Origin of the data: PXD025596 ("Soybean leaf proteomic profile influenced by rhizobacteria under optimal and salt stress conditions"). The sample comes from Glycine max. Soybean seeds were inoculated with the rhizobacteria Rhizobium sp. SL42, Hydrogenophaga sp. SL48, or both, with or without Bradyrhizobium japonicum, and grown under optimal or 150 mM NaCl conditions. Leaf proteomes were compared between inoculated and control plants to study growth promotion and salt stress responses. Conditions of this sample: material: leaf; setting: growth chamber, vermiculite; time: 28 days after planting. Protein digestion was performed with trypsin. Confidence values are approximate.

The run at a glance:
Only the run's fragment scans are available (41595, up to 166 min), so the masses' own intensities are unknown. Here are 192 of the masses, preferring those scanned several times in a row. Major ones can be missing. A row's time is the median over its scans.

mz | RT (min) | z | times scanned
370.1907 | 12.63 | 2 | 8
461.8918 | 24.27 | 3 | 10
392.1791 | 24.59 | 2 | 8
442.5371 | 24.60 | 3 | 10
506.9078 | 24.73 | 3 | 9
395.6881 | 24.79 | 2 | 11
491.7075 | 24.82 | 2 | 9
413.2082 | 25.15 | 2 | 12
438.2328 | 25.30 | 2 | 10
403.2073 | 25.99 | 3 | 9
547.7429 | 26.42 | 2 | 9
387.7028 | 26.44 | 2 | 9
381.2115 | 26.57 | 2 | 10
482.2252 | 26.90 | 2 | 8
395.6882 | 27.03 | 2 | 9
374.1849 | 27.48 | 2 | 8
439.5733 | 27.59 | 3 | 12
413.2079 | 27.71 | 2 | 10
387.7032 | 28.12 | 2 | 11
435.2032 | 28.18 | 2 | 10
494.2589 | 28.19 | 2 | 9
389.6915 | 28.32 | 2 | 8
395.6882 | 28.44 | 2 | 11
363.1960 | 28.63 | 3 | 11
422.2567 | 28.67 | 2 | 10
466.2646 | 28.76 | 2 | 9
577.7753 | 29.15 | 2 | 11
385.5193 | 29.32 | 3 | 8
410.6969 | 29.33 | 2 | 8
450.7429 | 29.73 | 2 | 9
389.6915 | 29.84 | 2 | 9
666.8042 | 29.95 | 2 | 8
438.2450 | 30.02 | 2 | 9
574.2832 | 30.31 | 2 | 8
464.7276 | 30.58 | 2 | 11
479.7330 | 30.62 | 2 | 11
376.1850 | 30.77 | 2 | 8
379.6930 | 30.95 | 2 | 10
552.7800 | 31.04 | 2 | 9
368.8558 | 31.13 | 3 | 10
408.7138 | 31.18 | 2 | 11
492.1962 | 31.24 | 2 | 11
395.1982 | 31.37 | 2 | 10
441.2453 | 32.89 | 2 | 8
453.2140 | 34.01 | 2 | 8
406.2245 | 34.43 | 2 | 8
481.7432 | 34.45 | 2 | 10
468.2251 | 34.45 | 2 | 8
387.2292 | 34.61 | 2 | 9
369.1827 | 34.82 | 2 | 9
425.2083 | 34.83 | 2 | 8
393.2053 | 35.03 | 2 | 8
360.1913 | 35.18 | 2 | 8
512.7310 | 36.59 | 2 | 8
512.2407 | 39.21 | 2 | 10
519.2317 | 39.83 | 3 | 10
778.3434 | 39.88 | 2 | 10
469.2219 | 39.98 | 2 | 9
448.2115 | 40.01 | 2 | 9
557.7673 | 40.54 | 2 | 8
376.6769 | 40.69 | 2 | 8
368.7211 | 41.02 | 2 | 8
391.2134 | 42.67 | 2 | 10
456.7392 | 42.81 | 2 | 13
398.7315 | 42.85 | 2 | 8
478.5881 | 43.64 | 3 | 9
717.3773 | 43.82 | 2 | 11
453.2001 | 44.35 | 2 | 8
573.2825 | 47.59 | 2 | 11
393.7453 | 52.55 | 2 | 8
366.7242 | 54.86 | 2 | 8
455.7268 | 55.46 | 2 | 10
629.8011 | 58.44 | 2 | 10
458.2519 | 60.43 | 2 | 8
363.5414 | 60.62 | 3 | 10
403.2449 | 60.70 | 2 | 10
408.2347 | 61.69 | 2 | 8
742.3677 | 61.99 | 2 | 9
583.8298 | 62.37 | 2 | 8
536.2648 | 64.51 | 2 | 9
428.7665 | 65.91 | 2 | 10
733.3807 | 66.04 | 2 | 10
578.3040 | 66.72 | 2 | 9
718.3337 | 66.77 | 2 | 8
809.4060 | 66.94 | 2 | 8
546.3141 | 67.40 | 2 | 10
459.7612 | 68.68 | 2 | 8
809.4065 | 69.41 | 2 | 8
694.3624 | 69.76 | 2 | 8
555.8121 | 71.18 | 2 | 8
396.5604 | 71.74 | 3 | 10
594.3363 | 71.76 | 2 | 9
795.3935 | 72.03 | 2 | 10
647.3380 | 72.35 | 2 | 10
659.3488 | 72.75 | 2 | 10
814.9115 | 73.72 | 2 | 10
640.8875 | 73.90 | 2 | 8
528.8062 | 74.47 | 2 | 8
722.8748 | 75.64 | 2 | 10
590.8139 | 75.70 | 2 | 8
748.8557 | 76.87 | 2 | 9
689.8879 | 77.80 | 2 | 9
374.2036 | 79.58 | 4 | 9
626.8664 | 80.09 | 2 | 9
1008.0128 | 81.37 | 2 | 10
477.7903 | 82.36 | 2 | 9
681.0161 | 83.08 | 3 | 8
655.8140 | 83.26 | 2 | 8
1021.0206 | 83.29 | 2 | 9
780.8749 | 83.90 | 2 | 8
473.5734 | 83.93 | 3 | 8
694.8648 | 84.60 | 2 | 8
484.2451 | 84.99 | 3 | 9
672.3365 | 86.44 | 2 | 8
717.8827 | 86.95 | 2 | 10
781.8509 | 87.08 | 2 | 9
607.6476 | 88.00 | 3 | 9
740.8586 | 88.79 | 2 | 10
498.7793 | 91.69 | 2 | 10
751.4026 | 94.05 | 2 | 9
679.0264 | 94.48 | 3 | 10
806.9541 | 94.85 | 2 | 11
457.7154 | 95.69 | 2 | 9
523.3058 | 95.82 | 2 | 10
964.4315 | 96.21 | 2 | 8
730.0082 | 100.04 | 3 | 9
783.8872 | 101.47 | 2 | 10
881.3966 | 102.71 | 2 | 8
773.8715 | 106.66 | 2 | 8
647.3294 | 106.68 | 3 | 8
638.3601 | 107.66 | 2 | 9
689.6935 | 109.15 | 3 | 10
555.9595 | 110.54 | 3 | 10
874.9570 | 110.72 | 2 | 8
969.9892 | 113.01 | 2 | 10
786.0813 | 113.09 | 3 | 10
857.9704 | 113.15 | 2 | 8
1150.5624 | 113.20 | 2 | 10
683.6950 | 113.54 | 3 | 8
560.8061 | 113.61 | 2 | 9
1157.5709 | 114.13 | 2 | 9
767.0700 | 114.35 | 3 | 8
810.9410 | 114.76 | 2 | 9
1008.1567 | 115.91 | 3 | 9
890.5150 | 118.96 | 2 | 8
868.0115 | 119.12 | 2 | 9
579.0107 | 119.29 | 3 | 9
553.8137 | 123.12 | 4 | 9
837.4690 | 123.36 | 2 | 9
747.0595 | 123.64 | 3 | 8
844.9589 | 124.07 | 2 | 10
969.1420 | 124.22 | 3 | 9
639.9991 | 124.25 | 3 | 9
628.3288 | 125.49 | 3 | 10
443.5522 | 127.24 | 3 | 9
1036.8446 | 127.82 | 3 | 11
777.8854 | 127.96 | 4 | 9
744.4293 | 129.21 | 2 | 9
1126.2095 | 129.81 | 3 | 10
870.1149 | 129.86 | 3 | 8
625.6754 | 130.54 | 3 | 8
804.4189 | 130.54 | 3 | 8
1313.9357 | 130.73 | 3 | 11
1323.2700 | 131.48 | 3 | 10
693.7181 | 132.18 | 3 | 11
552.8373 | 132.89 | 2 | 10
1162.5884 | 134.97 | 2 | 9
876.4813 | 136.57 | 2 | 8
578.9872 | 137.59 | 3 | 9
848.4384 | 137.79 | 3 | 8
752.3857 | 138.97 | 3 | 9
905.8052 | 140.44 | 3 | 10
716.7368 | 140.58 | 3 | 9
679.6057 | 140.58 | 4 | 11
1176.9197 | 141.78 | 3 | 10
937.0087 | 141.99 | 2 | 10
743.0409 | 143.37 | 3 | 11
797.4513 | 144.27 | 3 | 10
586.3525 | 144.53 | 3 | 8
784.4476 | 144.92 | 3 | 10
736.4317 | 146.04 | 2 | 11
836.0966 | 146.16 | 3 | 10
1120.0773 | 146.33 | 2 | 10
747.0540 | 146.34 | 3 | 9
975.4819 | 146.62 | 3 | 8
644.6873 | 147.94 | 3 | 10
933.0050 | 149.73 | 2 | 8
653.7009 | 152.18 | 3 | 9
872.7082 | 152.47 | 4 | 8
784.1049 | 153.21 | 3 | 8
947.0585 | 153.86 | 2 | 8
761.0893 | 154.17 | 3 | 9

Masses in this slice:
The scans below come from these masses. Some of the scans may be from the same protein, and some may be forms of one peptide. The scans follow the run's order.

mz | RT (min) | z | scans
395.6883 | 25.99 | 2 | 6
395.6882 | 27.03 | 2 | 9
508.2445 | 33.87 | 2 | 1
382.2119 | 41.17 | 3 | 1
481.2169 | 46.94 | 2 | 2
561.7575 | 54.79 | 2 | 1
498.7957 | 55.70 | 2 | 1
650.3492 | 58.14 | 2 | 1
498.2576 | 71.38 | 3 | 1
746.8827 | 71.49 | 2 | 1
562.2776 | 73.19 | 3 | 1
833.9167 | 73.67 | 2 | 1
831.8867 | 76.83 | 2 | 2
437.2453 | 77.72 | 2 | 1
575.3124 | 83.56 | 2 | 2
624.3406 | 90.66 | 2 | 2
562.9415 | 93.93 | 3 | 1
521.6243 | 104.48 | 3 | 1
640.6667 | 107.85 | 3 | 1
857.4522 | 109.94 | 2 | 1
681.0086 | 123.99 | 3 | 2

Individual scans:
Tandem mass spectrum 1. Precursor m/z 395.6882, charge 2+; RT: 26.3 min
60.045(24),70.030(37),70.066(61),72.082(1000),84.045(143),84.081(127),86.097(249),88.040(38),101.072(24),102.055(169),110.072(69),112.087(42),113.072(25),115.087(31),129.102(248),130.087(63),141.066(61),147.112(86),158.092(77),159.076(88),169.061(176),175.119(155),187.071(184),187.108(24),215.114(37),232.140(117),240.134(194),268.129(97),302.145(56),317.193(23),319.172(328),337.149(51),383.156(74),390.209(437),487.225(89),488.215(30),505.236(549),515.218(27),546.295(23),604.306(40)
Proposed peptide: EGVDASGR (very high, 99%)
Fragment assignments: 72.082 (imm. V) | 505.236 (y5) | 390.209 (y4) | 319.172 (y3) | 187.071 (b2) | 169.061 (b2-H2O) | 102.055 (a1) | 175.119 (y1) | 84.045 (imm. E-H2O) | 232.140 (y2) | 268.129 (b3-H2O) | 487.225 (y5-H2O) | 159.076 (a2) | 158.092 (y1-NH3) | 383.156 (b4-H2O) | 302.145 (y3-NH3) | 112.087 (imm. R-NH3) | 604.306 (y6) | 88.040 (imm. D) | 215.114 (y2-NH3) | 60.045 (imm. S)

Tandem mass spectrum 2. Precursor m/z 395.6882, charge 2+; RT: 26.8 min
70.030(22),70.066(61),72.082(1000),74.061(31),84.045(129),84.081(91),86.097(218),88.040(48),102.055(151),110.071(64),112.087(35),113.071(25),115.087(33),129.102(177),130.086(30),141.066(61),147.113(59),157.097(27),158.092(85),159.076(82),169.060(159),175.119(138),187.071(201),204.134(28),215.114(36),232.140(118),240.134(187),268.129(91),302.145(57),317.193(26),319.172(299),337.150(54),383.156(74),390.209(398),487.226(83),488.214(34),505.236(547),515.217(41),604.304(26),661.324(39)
Same precursor as scan 1 and at about the same time. Shared peaks include scan 1's b2, y1, y2, y3, y4, y5 and y6.
Proposed peptide: EGVDASGR (very high, 99%)
Fragment assignments: 72.082 (imm. V) | 505.236 (y5) | 390.209 (y4) | 319.172 (y3) | 187.071 (b2) | 129.102 (int GV-CO) | 169.060 (b2-H2O) | 102.055 (a1) | 175.119 (y1) | 84.045 (imm. E-H2O) | 232.140 (y2) | 268.129 (b3-H2O) | 158.092 (y1-NH3) | 487.226 (y5-H2O) | 159.076 (a2) | 383.156 (b4-H2O) | 302.145 (y3-NH3) | 88.040 (imm. D) | 661.324 (y7) | 215.114 (y2-NH3) | 112.087 (imm. R-NH3) | 488.214 (y5-NH3) | 157.097 (int GV) | 604.304 (y6)

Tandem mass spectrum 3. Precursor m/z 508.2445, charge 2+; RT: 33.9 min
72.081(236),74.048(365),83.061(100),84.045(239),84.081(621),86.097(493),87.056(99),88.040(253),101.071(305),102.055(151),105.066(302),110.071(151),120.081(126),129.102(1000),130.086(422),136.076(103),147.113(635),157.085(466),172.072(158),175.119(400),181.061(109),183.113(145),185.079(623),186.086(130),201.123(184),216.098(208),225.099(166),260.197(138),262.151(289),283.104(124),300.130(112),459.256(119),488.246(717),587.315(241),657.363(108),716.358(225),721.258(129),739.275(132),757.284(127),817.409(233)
Proposed peptide: NGQEVPESR (very high, 99%)
Fragment assignments: 488.246 (y4) | 175.119 (y1) | 101.071 (imm. Q) | 262.151 (y2) | 587.315 (y5) | 84.045 (imm. E-H2O) | 72.081 (imm. V) | 716.358 (y6) | 172.072 (b2) | 102.055 (imm. E) | 283.104 (b3-NH3) | 300.130 (b3) | 87.056 (a1)

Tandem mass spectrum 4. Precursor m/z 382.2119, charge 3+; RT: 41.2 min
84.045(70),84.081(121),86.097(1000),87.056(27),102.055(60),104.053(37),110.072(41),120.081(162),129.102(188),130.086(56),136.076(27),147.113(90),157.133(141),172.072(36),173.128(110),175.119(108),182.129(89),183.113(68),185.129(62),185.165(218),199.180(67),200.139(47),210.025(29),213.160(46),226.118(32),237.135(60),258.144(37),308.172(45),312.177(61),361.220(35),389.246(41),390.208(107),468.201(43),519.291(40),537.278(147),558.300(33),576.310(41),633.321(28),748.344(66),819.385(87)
Proposed peptide: VILADEDNKK (very high, 99%)
Fragment assignments: 86.097 (imm. L/I) | 185.165 (a2) | 129.102 (y1-H2O) | 157.133 (int LA-CO) | 84.081 (imm. K-NH3) | 147.113 (y1) | 819.385 (y7) | 84.045 (imm. E-H2O) | 748.344 (y6) | 185.129 (int LA) | 102.055 (imm. E) | 130.086 (y1-NH3) | 213.160 (b2) | 389.246 (y3) | 633.321 (y5) | 87.056 (imm. N)

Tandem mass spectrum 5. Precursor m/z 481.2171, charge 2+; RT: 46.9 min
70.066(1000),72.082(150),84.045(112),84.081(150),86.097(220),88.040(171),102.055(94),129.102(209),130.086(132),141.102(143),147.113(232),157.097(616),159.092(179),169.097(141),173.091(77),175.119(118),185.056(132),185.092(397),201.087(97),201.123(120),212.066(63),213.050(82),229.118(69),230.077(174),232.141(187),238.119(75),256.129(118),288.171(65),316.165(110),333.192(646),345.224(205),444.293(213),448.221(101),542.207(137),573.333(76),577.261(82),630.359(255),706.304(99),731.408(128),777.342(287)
Proposed peptide: SPAEEDWK (very high, 99%)
Fragment assignments: 70.066 (imm. P) | 333.192 (y2) | 157.097 (a2) | 185.092 (b2) | 777.342 (y6) | 147.113 (y1) | 129.102 (y1-H2O) | 159.092 (imm. W) | 88.040 (imm. D) | 84.081 (imm. K-NH3) | 141.102 (int PA-CO) | 169.097 (int PA) | 542.207 (int PAEED) | 130.086 (y1-NH3) | 256.129 (b3) | 84.045 (imm. E-H2O) | 316.165 (y2-NH3) | 448.221 (y3) | 706.304 (y5) | 201.087 (int AE) | 102.055 (imm. E) | 577.261 (y4) | 173.091 (int AE-CO) | 238.119 (b3-H2O)
Probable second peptide in the scan: DNTGEVLGR, 2+, precursor 480.74. Ions: 175.119 (y1) | 230.077 (b2) | 232.141 (y2) | 345.224 (y3) | 444.293 (y4) | 573.333 (y5) | 630.359 (y6) | 731.408 (y7)

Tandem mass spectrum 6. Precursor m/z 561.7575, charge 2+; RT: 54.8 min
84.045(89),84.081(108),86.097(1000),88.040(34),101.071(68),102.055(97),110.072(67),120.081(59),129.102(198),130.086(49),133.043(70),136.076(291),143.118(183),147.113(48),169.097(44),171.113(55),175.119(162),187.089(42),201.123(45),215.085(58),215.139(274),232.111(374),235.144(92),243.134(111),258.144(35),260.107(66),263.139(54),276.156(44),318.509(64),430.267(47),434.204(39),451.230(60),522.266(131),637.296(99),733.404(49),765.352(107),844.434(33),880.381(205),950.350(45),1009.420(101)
Proposed peptide: IEDQDAFER (very high, 99%)
Fragment assignments: 86.097 (imm. L/I) | 215.139 (a2) | 880.381 (y7) | 175.119 (y1) | 522.266 (y4) | 243.134 (b2) | 765.352 (y6) | 1009.420 (y8) | 637.296 (y5) | 102.055 (imm. E) | 84.045 (imm. E-H2O) | 101.071 (imm. Q) | 451.230 (y3) | 120.081 (imm. F) | 434.204 (y3-NH3) | 88.040 (imm. D)

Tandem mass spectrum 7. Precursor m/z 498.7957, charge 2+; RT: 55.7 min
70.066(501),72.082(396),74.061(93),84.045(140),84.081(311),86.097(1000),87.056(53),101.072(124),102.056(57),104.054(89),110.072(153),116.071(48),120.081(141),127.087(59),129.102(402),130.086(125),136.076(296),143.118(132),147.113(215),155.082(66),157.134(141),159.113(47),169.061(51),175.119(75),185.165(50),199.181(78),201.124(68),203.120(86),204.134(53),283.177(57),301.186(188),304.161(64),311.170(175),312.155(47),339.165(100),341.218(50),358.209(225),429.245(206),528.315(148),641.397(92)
Proposed peptide: QGGIIVAGPGK (very high, 99%)
Fragment assignments: 86.097 (imm. L/I) | 70.066 (imm. P) | 129.102 (y1-H2O) | 72.082 (imm. V) | 84.081 (imm. K-NH3) | 358.209 (y4) | 147.113 (y1) | 429.245 (y5) | 301.186 (y3) | 528.315 (y6) | 84.045 (imm. Q-NH3) | 130.086 (y1-NH3) | 101.072 (a1) | 339.165 (b4-NH3) | 641.397 (y7) | 155.082 (int GP) | 127.087 (int GP-CO) | 283.177 (y3-H2O) | 204.134 (y2) | 169.061 (b2-NH3) | 341.218 (int GGII)

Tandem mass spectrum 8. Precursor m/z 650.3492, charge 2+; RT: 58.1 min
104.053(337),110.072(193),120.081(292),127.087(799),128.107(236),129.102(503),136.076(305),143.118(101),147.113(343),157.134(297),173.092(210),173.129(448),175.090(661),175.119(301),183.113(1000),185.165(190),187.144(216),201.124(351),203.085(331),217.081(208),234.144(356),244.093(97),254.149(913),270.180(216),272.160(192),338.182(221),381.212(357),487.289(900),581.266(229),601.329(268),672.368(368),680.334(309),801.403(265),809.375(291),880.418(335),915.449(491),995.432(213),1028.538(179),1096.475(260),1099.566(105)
Proposed peptide: VTALNEANPGSVK (very high, 99%)
Fragment assignments: 183.113 (b2-H2O) | 254.149 (b3-H2O) | 487.289 (y5) | 129.102 (y1-H2O) | 915.449 (y9) | 173.129 (a2) | 672.368 (y7) | 201.124 (b2) | 147.113 (y1) | 601.329 (y6) | 801.403 (y8) | 173.092 (int TA) | 272.160 (b3) | 1028.538 (y10) | 1099.566 (y11) | 244.093 (int NE)

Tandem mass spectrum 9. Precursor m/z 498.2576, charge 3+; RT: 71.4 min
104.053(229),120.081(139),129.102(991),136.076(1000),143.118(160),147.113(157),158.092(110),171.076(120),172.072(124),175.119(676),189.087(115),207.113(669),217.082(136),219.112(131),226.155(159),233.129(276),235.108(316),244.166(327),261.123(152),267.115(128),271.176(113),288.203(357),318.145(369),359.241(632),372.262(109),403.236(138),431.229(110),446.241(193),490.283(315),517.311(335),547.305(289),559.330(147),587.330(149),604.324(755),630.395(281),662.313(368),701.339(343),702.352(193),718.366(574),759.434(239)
Proposed peptide: TDKPYGINGGMALR (very high, 99%)
Fragment assignments: 136.076 (imm. Y) | 604.324 (y6) | 175.119 (y1) | 359.241 (y3) | 718.366 (y7) | 318.145 (int PYG) | 662.313 (b6) | 288.203 (y2) | 701.339 (y7-NH3) | 490.283 (y4) | 547.305 (y5) | 233.129 (int PY-CO) | 104.053 (imm. M) | 446.241 (int KPYG) | 226.155 (int KP) | 261.123 (int PY) | 217.082 (b2) | 172.072 (int NG) | 189.087 (a2) | 271.176 (y2-NH3) | 158.092 (y1-NH3) | 431.229 (int PYGI)

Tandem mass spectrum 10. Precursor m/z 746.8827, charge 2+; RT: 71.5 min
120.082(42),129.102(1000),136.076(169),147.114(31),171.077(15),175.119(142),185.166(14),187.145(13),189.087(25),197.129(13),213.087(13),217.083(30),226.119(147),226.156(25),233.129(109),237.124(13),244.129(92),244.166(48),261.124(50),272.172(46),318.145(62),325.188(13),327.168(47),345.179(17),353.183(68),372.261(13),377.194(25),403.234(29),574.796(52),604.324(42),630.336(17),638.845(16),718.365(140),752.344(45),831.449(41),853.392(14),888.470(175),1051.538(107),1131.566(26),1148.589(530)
The same neutral mass as scan 9, in a different charge state and at about the same time. Recurring here: that scan's b2, y1, y6 and y7.
Proposed peptide: TDKPYGINGGMALR (very high, 99%)
Fragment assignments: 1148.589 (y11) | 888.470 (y9) | 136.076 (imm. Y) | 175.119 (y1) | 718.365 (y7) | 233.129 (int PY-CO) | 1051.538 (y10) | 244.129 (int DK) | 318.145 (int PYG) | 574.796 (y11++) | 261.124 (int PY) | 327.168 (b3-H2O) | 604.324 (y6) | 831.449 (y8) | 217.083 (b2) | 1131.566 (y11-NH3) | 189.087 (a2) | 226.156 (int KP) | 630.336 (y12-NH3++) | 345.179 (b3) | 638.845 (y12++)

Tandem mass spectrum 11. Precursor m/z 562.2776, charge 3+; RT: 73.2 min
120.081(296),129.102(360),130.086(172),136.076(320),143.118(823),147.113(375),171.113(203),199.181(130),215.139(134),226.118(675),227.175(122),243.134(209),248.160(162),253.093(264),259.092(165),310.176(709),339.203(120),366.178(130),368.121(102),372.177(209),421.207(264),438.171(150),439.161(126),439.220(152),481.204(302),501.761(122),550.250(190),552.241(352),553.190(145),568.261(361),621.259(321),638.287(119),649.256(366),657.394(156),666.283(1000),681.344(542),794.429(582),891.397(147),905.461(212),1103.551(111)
Proposed peptide: IDHDANPQLIEEYK (very high, 99%)
Fragment assignments: 666.283 (b6) | 310.176 (y2) | 226.118 (int PQ) | 794.429 (y6) | 681.344 (y5) | 147.113 (y1) | 649.256 (b6-NH3) | 568.261 (y4) | 129.102 (y1-H2O) | 552.241 (b5) | 136.076 (imm. Y) | 481.204 (b4) | 421.207 (y3-H2O) | 253.093 (int DH) | 905.461 (y7-NH3) | 243.134 (int IE) | 372.177 (int IEE) | 550.250 (y4-H2O) | 130.086 (y1-NH3) | 259.092 (int EE) | 439.220 (y3) | 438.171 (int HDAN) | 891.397 (b8) | 215.139 (int IE-CO) | 366.178 (b3) | 199.181 (int LI-CO) | 501.761 (y8-NH3++) | 227.175 (int LI) | 339.203 (int PQL) | 638.287 (a6) | 368.121 (int DHD)

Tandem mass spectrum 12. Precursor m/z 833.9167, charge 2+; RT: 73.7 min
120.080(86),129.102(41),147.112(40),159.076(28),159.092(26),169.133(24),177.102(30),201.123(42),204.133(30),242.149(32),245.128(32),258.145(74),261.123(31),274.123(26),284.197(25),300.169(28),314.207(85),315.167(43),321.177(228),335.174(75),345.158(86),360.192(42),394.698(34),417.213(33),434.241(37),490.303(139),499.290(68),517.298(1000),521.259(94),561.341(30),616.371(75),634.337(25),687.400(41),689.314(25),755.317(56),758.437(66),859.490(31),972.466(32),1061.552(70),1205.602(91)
Proposed peptide: TGVGFGSSDTAAVPVSSK (very high, 99%)
Fragment assignments: 517.298 (y5) | 321.177 (y3) | 1205.602 (y13) | 120.080 (imm. F) | 616.371 (y6) | 258.145 (b3) | 1061.552 (y11) | 499.290 (y5-H2O) | 758.437 (y8) | 315.167 (b4) | 687.400 (y7) | 129.102 (y1-H2O) | 147.112 (y1) | 242.149 (int AAV) | 859.490 (y9) | 159.076 (b2)

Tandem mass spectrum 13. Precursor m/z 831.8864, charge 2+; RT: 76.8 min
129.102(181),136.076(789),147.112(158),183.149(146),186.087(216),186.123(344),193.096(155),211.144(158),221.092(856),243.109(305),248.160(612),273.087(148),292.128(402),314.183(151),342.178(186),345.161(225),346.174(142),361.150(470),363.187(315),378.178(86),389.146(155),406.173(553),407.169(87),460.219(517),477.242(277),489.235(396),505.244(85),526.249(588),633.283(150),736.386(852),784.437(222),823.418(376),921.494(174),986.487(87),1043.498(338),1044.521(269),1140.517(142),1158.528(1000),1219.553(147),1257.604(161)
Proposed peptide: YGANVDGYSPIYDTK (very high, 99%)
Fragment assignments: 1158.528 (y10) | 221.092 (b2) | 736.386 (y6) | 136.076 (imm. Y) | 248.160 (y2) | 526.249 (y4) | 406.173 (b4) | 292.128 (b3) | 489.235 (int PIYD) | 823.418 (y7) | 1043.498 (y9) | 363.187 (y3) | 243.109 (int GAN) | 477.242 (a5) | 186.087 (int AN) | 342.178 (int GANV) | 129.102 (y1-H2O) | 1257.604 (y11) | 211.144 (int PI) | 147.112 (y1) | 193.096 (a2) | 389.146 (b4-NH3) | 183.149 (int PI-CO) | 1140.517 (y10-H2O) | 986.487 (y8) | 378.178 (a4) | 505.244 (b5)

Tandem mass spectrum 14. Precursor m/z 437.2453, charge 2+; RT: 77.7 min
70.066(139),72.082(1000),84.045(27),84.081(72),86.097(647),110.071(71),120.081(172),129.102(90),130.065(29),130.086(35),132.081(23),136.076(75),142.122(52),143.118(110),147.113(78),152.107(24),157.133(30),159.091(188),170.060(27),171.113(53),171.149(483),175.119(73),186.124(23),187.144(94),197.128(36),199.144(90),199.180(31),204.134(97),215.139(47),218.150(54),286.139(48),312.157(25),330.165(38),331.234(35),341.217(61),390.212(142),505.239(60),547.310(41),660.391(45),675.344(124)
Proposed peptide: VVGIDWGK (very high, 99%)
Fragment assignments: 72.082 (imm. V) | 86.097 (imm. L/I) | 171.149 (a2) | 159.091 (imm. W) | 390.212 (y3) | 675.344 (y6) | 143.118 (int GI-CO) | 204.134 (y2) | 129.102 (y1-H2O) | 199.144 (b2) | 147.113 (y1) | 84.081 (imm. K-NH3) | 505.239 (y4) | 171.113 (int GI) | 286.139 (int GID) | 130.086 (y1-NH3) | 186.124 (y2-H2O)

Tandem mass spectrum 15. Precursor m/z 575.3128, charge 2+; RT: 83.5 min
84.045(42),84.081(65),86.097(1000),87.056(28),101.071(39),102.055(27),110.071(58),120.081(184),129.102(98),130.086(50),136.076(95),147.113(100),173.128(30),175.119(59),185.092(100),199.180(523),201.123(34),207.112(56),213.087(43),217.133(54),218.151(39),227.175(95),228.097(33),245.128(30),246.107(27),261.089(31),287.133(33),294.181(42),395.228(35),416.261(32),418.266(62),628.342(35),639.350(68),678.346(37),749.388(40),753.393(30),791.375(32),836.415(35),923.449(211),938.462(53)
Proposed peptide: LISSAMESLAK (very high, 99%)
Fragment assignments: 86.097 (imm. L/I) | 199.180 (a2) | 923.449 (y9) | 147.113 (y1) | 129.102 (y1-H2O) | 227.175 (b2) | 84.081 (imm. K-NH3) | 418.266 (y4) | 130.086 (y1-NH3) | 84.045 (imm. E-H2O) | 749.388 (y7) | 218.151 (y2) | 678.346 (y6) | 836.415 (y8) | 201.123 (y2-NH3) | 228.097 (int SSA-H2O) | 261.089 (int ME) | 246.107 (int SSA) | 102.055 (imm. E)

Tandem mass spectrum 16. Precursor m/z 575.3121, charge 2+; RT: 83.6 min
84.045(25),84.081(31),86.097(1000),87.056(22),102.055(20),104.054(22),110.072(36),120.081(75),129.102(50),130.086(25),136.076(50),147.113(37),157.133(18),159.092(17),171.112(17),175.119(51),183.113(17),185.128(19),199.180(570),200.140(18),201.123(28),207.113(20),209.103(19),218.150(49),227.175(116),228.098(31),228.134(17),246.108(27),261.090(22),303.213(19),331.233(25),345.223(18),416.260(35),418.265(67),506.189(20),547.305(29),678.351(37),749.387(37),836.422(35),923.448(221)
Same precursor as scan 15 and at about the same time. Shared peaks include that scan's b2, y1, y2, y4, y6, y7, y8 and y9.
Proposed peptide: LISSAMESLAK (very high, 99%)
Fragment assignments: 86.097 (imm. L/I) | 199.180 (a2) | 923.448 (y9) | 227.175 (b2) | 418.265 (y4) | 129.102 (y1-H2O) | 218.150 (y2) | 147.113 (y1) | 678.351 (y6) | 749.387 (y7) | 836.422 (y8) | 84.081 (imm. K-NH3) | 228.098 (int SSA-H2O) | 547.305 (y5) | 201.123 (y2-NH3) | 246.108 (int SSA) | 84.045 (imm. E-H2O) | 331.233 (y3) | 130.086 (y1-NH3) | 261.090 (int ME) | 104.054 (imm. M) | 102.055 (imm. E) | 185.128 (int LA) | 200.140 (y2-H2O) | 157.133 (int LA-CO)

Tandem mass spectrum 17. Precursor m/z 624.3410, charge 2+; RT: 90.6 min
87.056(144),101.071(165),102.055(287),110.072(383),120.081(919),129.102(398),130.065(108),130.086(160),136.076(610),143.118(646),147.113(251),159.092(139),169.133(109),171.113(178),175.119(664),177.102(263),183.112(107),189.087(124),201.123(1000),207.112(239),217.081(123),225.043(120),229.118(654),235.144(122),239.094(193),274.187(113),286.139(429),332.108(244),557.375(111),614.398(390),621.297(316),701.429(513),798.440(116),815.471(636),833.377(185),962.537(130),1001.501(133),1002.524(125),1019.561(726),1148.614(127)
Proposed peptide: VEGFNSGGLLVR (very high, 99%)
Fragment assignments: 201.123 (a2) | 120.081 (imm. F) | 1019.561 (y10) | 175.119 (y1) | 229.118 (b2) | 143.118 (int GL-CO) | 815.471 (y8) | 701.429 (y7) | 286.139 (b3) | 614.398 (y6) | 102.055 (imm. E) | 171.113 (int GL) | 87.056 (imm. N) | 962.537 (y9) | 1148.614 (y11) | 798.440 (y8-NH3) | 274.187 (y2) | 557.375 (y5)

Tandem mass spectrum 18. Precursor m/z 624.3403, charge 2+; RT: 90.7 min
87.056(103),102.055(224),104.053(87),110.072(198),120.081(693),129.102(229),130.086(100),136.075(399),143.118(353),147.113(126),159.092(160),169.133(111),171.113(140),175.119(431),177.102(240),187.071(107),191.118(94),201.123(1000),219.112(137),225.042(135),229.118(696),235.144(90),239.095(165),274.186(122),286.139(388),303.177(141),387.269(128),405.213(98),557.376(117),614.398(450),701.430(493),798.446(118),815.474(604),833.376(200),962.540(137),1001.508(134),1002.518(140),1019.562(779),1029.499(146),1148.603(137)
Same precursor as scan 17 and at about the same time. The peaks in common include that scan's y2, y5, y6, y7, y8, y9, y10 and y11.
Proposed peptide: VEGFNSGGLLVR (very high, 99%)
Fragment assignments: 201.123 (a2) | 1019.562 (y10) | 229.118 (b2) | 120.081 (imm. F) | 815.474 (y8) | 701.430 (y7) | 614.398 (y6) | 175.119 (y1) | 286.139 (b3) | 143.118 (int GL-CO) | 102.055 (imm. E) | 171.113 (int GL) | 962.540 (y9) | 1148.603 (y11) | 387.269 (y3) | 274.186 (y2) | 798.446 (y8-NH3) | 557.376 (y5) | 187.071 (int EG) | 87.056 (imm. N)

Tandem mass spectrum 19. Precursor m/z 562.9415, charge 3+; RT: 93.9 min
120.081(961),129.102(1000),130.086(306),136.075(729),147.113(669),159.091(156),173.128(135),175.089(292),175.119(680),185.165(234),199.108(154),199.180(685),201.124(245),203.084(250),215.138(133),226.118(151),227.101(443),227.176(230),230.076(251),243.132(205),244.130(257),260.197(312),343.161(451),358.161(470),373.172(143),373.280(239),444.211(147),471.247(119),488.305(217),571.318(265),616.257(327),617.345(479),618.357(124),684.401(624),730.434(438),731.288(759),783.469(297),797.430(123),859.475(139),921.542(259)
Proposed peptide: DKEAGDDPEIEDILK (very high, 99%)
Fragment assignments: 129.102 (y1-H2O) | 731.288 (b7) | 147.113 (y1) | 617.345 (y5) | 358.161 (int IED) | 227.101 (b2-NH3) | 730.434 (y6) | 616.257 (b6) | 260.197 (y2) | 130.086 (y1-NH3) | 244.130 (b2) | 373.280 (y3) | 488.305 (y4) | 226.118 (b2-H2O) | 444.211 (b4) | 373.172 (b3) | 859.475 (y7) | 471.247 (int IEDI)

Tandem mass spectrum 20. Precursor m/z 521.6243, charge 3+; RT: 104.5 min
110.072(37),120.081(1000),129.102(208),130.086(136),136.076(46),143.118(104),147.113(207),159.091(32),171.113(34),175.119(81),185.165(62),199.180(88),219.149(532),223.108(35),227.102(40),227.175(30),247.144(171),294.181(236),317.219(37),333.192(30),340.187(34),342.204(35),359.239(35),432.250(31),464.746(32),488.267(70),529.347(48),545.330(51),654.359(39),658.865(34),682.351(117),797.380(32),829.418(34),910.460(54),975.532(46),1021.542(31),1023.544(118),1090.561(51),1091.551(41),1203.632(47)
Proposed peptide: FVILDVRPEAEFK (low, 50%) or FVLLDVRPEAEFK (low, 50%)
Fragment assignments, assuming the first: 120.081 (imm. F) | 219.149 (a2) | 294.181 (y2) | 129.102 (y1-H2O) | 147.113 (y1) | 247.144 (b2) | 130.086 (y1-NH3) | 199.180 (int IL-CO) | 488.267 (y8++) | 1090.561 (y9) | 1203.632 (y10) | 975.532 (y8) | 227.102 (int PE) | 342.204 (int ILD) | 658.865 (y11++) | 227.175 (int IL)

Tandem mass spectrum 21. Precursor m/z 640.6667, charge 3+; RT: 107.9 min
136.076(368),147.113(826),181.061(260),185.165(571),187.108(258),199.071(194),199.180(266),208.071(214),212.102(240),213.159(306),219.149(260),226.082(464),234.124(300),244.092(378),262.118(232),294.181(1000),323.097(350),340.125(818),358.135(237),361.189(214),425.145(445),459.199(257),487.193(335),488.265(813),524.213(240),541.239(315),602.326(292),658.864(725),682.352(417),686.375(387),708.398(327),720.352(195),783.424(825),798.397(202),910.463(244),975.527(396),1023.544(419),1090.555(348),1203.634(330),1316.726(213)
Proposed peptide: ENNFVILDVRPEAEFK (very high, 99%)
Fragment assignments: 294.181 (y2) | 147.113 (y1) | 340.125 (b3-H2O) | 488.265 (y8++) | 658.864 (y11++) | 185.165 (int VI-CO) | 226.082 (b2-H2O) | 975.527 (y8) | 244.092 (b2) | 1090.555 (y9) | 487.193 (b4-H2O) | 1203.634 (y10) | 708.398 (y12++) | 213.159 (int VI) | 234.124 (int NF-CO) | 602.326 (y10++) | 358.135 (b3) | 262.118 (int NF) | 361.189 (int NFV) | 1316.726 (y11) | 720.352 (y6)

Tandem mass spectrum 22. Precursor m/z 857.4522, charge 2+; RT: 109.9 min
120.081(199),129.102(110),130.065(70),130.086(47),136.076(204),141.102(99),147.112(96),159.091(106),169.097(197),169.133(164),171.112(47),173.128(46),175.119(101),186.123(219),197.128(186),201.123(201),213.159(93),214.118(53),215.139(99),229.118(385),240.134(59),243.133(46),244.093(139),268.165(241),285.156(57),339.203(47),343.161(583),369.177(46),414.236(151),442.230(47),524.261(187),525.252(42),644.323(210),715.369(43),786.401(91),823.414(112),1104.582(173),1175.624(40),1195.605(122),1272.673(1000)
Proposed peptide: VENVPAPAIAIDYWR (very high, 99%)
Fragment assignments: 1272.673 (y11) | 343.161 (b3) | 229.118 (b2) | 268.165 (int VPA) | 186.123 (int NV-CO) | 136.076 (imm. Y) | 201.123 (a2) | 169.097 (int PA) | 524.261 (y3) | 197.128 (int VP) | 1104.582 (y9) | 169.133 (int VP-CO) | 414.236 (a4) | 244.093 (int EN) | 823.414 (y6) | 159.091 (imm. W) | 175.119 (y1) | 141.102 (int PA-CO) | 240.134 (int APA) | 214.118 (int NV) | 442.230 (b4) | 1175.624 (y10)

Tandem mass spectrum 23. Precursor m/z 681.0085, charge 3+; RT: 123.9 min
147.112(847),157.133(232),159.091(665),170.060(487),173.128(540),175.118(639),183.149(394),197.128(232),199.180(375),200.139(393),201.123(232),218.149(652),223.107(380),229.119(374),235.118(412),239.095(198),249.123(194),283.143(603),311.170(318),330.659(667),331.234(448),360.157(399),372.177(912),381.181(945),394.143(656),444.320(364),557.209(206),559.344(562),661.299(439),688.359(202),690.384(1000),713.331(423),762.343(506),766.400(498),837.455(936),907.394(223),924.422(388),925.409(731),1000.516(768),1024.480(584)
Proposed peptide: QTVPHDTYVYFMDLLAK (very high, 99%)
Fragment assignments: 690.384 (y6) | 381.181 (b7-H2O++) | 837.455 (y7) | 147.112 (y1) | 1000.516 (y8) | 925.409 (b8-NH3) | 330.659 (b6-H2O++) | 394.143 (int FMD) | 218.149 (y2) | 1024.480 (b9-NH3) | 559.344 (y5) | 762.343 (b7-NH3) | 331.234 (y3) | 661.299 (b6-NH3) | 235.118 (int PH) | 360.157 (int MDL) | 200.139 (y2-H2O) | 924.422 (b8-H2O) | 229.119 (int DL) | 444.320 (y4) | 311.170 (b3-H2O) | 201.123 (y2-NH3) | 197.128 (int VP) | 557.209 (int YFMD)

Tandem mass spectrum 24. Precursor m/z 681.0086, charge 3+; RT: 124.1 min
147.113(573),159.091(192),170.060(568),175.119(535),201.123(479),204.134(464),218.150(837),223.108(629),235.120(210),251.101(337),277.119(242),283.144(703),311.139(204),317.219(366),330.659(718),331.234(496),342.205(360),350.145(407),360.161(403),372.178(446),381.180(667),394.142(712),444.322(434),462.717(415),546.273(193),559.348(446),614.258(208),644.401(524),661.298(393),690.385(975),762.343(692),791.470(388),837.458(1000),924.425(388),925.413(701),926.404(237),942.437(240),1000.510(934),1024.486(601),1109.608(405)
Same precursor as scan 23 and at about the same time. Recurring here: scan 23's y1, y2, y3, y4, y5, y6, y7 and y8.
Proposed peptide: QTVPHDTYVYFMDLLAK (very high, 99%)
Fragment assignments: 837.458 (y7) | 690.385 (y6) | 1000.510 (y8) | 218.150 (y2) | 330.659 (b6-H2O++) | 394.142 (int FMD) | 283.144 (int YF-CO) | 925.413 (b8-NH3) | 762.343 (b7-NH3) | 381.180 (b7-H2O++) | 1024.486 (b9-NH3) | 147.113 (y1) | 331.234 (y3) | 201.123 (y2-NH3) | 559.348 (y5) | 444.322 (y4) | 462.717 (b8-H2O++) | 350.145 (int PHD) | 360.161 (int MDL) | 661.298 (b6-NH3) | 924.425 (b8-H2O) | 342.205 (int DLL) | 942.437 (b8) | 235.120 (int PH) | 614.258 (int PHDTY) | 311.139 (int YF) | 546.273 (b5-NH3)

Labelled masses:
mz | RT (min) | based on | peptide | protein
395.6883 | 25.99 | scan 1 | EGVDASGR | Photosystem II 10 kDa polypeptide, chloroplastic (C6SW43)
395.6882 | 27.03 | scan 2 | EGVDASGR | Photosystem II 10 kDa polypeptide, chloroplastic (C6SW43)
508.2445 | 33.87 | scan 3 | NGQEVPESR | Thioredoxin domain-containing protein (C6T266)
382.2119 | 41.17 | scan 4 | VILADEDNKK | S1 motif domain-containing protein (A0A0R0F511)
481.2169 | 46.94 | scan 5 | SPAEEDWK | Rhodanese domain-containing protein (I1JYM5)
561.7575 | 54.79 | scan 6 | IEDQDAFER | PCI domain-containing protein (I1KRD4)
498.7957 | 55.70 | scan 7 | QGGIIVAGPGK | Thioredoxin domain-containing protein (C6TDY7)
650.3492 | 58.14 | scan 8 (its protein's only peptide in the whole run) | VTALNEANPGSVK | PITH domain-containing protein (C6SVK3) (rests on one peptide)
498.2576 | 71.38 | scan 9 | TDKPYGINGGMALR | Photosystem II 10 kDa polypeptide, chloroplastic (C6SW43)
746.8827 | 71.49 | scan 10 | TDKPYGINGGMALR | Photosystem II 10 kDa polypeptide, chloroplastic (C6SW43)
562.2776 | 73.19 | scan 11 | IDHDANPQLIEEYK | Thioredoxin domain-containing protein (C6T266)
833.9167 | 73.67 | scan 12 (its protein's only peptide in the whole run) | TGVGFGSSDTAAVPVSSK | Protein LOW PSII ACCUMULATION 2, chloroplastic (C6SW92) (rests on one peptide)
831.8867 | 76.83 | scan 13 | YGANVDGYSPIYDTK | Photosystem II 10 kDa polypeptide, chloroplastic (C6SW43)
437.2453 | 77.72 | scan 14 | VVGIDWGK | S1 motif domain-containing protein (A0A0R0F511)
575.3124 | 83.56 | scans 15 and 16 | LISSAMESLAK | Thioredoxin domain-containing protein (C6T266)
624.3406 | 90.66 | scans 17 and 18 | VEGFNSGGLLVR | S1 motif domain-containing protein (A0A0R0F511)
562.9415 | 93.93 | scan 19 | DKEAGDDPEIEDILK | Thioredoxin domain-containing protein (C6TDY7)
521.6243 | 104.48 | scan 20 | FVILDVRPEAEFK (I or L uncertain) | Rhodanese domain-containing protein (I1JYM5)
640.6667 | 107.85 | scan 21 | ENNFVILDVRPEAEFK | Rhodanese domain-containing protein (I1JYM5)
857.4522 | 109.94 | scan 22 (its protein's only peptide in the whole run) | VENVPAPAIAIDYWR | AOX3 (rests on one peptide)
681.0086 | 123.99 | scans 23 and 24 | QTVPHDTYVYFMDLLAK | PCI domain-containing protein (I1KRD4)

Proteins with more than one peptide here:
- Scans 1, 2, 9, 10 and 13: 3 peptides of Photosystem II 10 kDa polypeptide, chloroplastic (LOC100499745, C6SW43). These scans cover residues 48-69 and 83-97 of its 139 residues.
- Scans 3, 11, 15 and 16: 3 peptides of Thioredoxin domain-containing protein (C6T266). These scans cover residues 103-113, 124-137 and 149-157 of its 181 residues.
- Scans 4, 14, 17 and 18: 3 peptides of S1 motif domain-containing protein (LOC100798303, A0A0R0F511). These scans cover residues 100-111, 153-162 and 241-248 of its 378 residues.
- Scans 5, 20 and 21: 3 peptides of Rhodanese domain-containing protein (LOC100797443, I1JYM5). These scans cover residues 68-75 and 100-115 of its 234 residues.
- Scans 6, 23 and 24: 2 peptides of PCI domain-containing protein (LOC100803720, I1KRD4). These scans cover residues 75-83 and 165-181 of its 267 residues.
- Scans 7 and 19: 2 peptides of Thioredoxin domain-containing protein (LOC100795126, C6TDY7). These scans cover residues 219-229 and 238-252 of its 256 residues.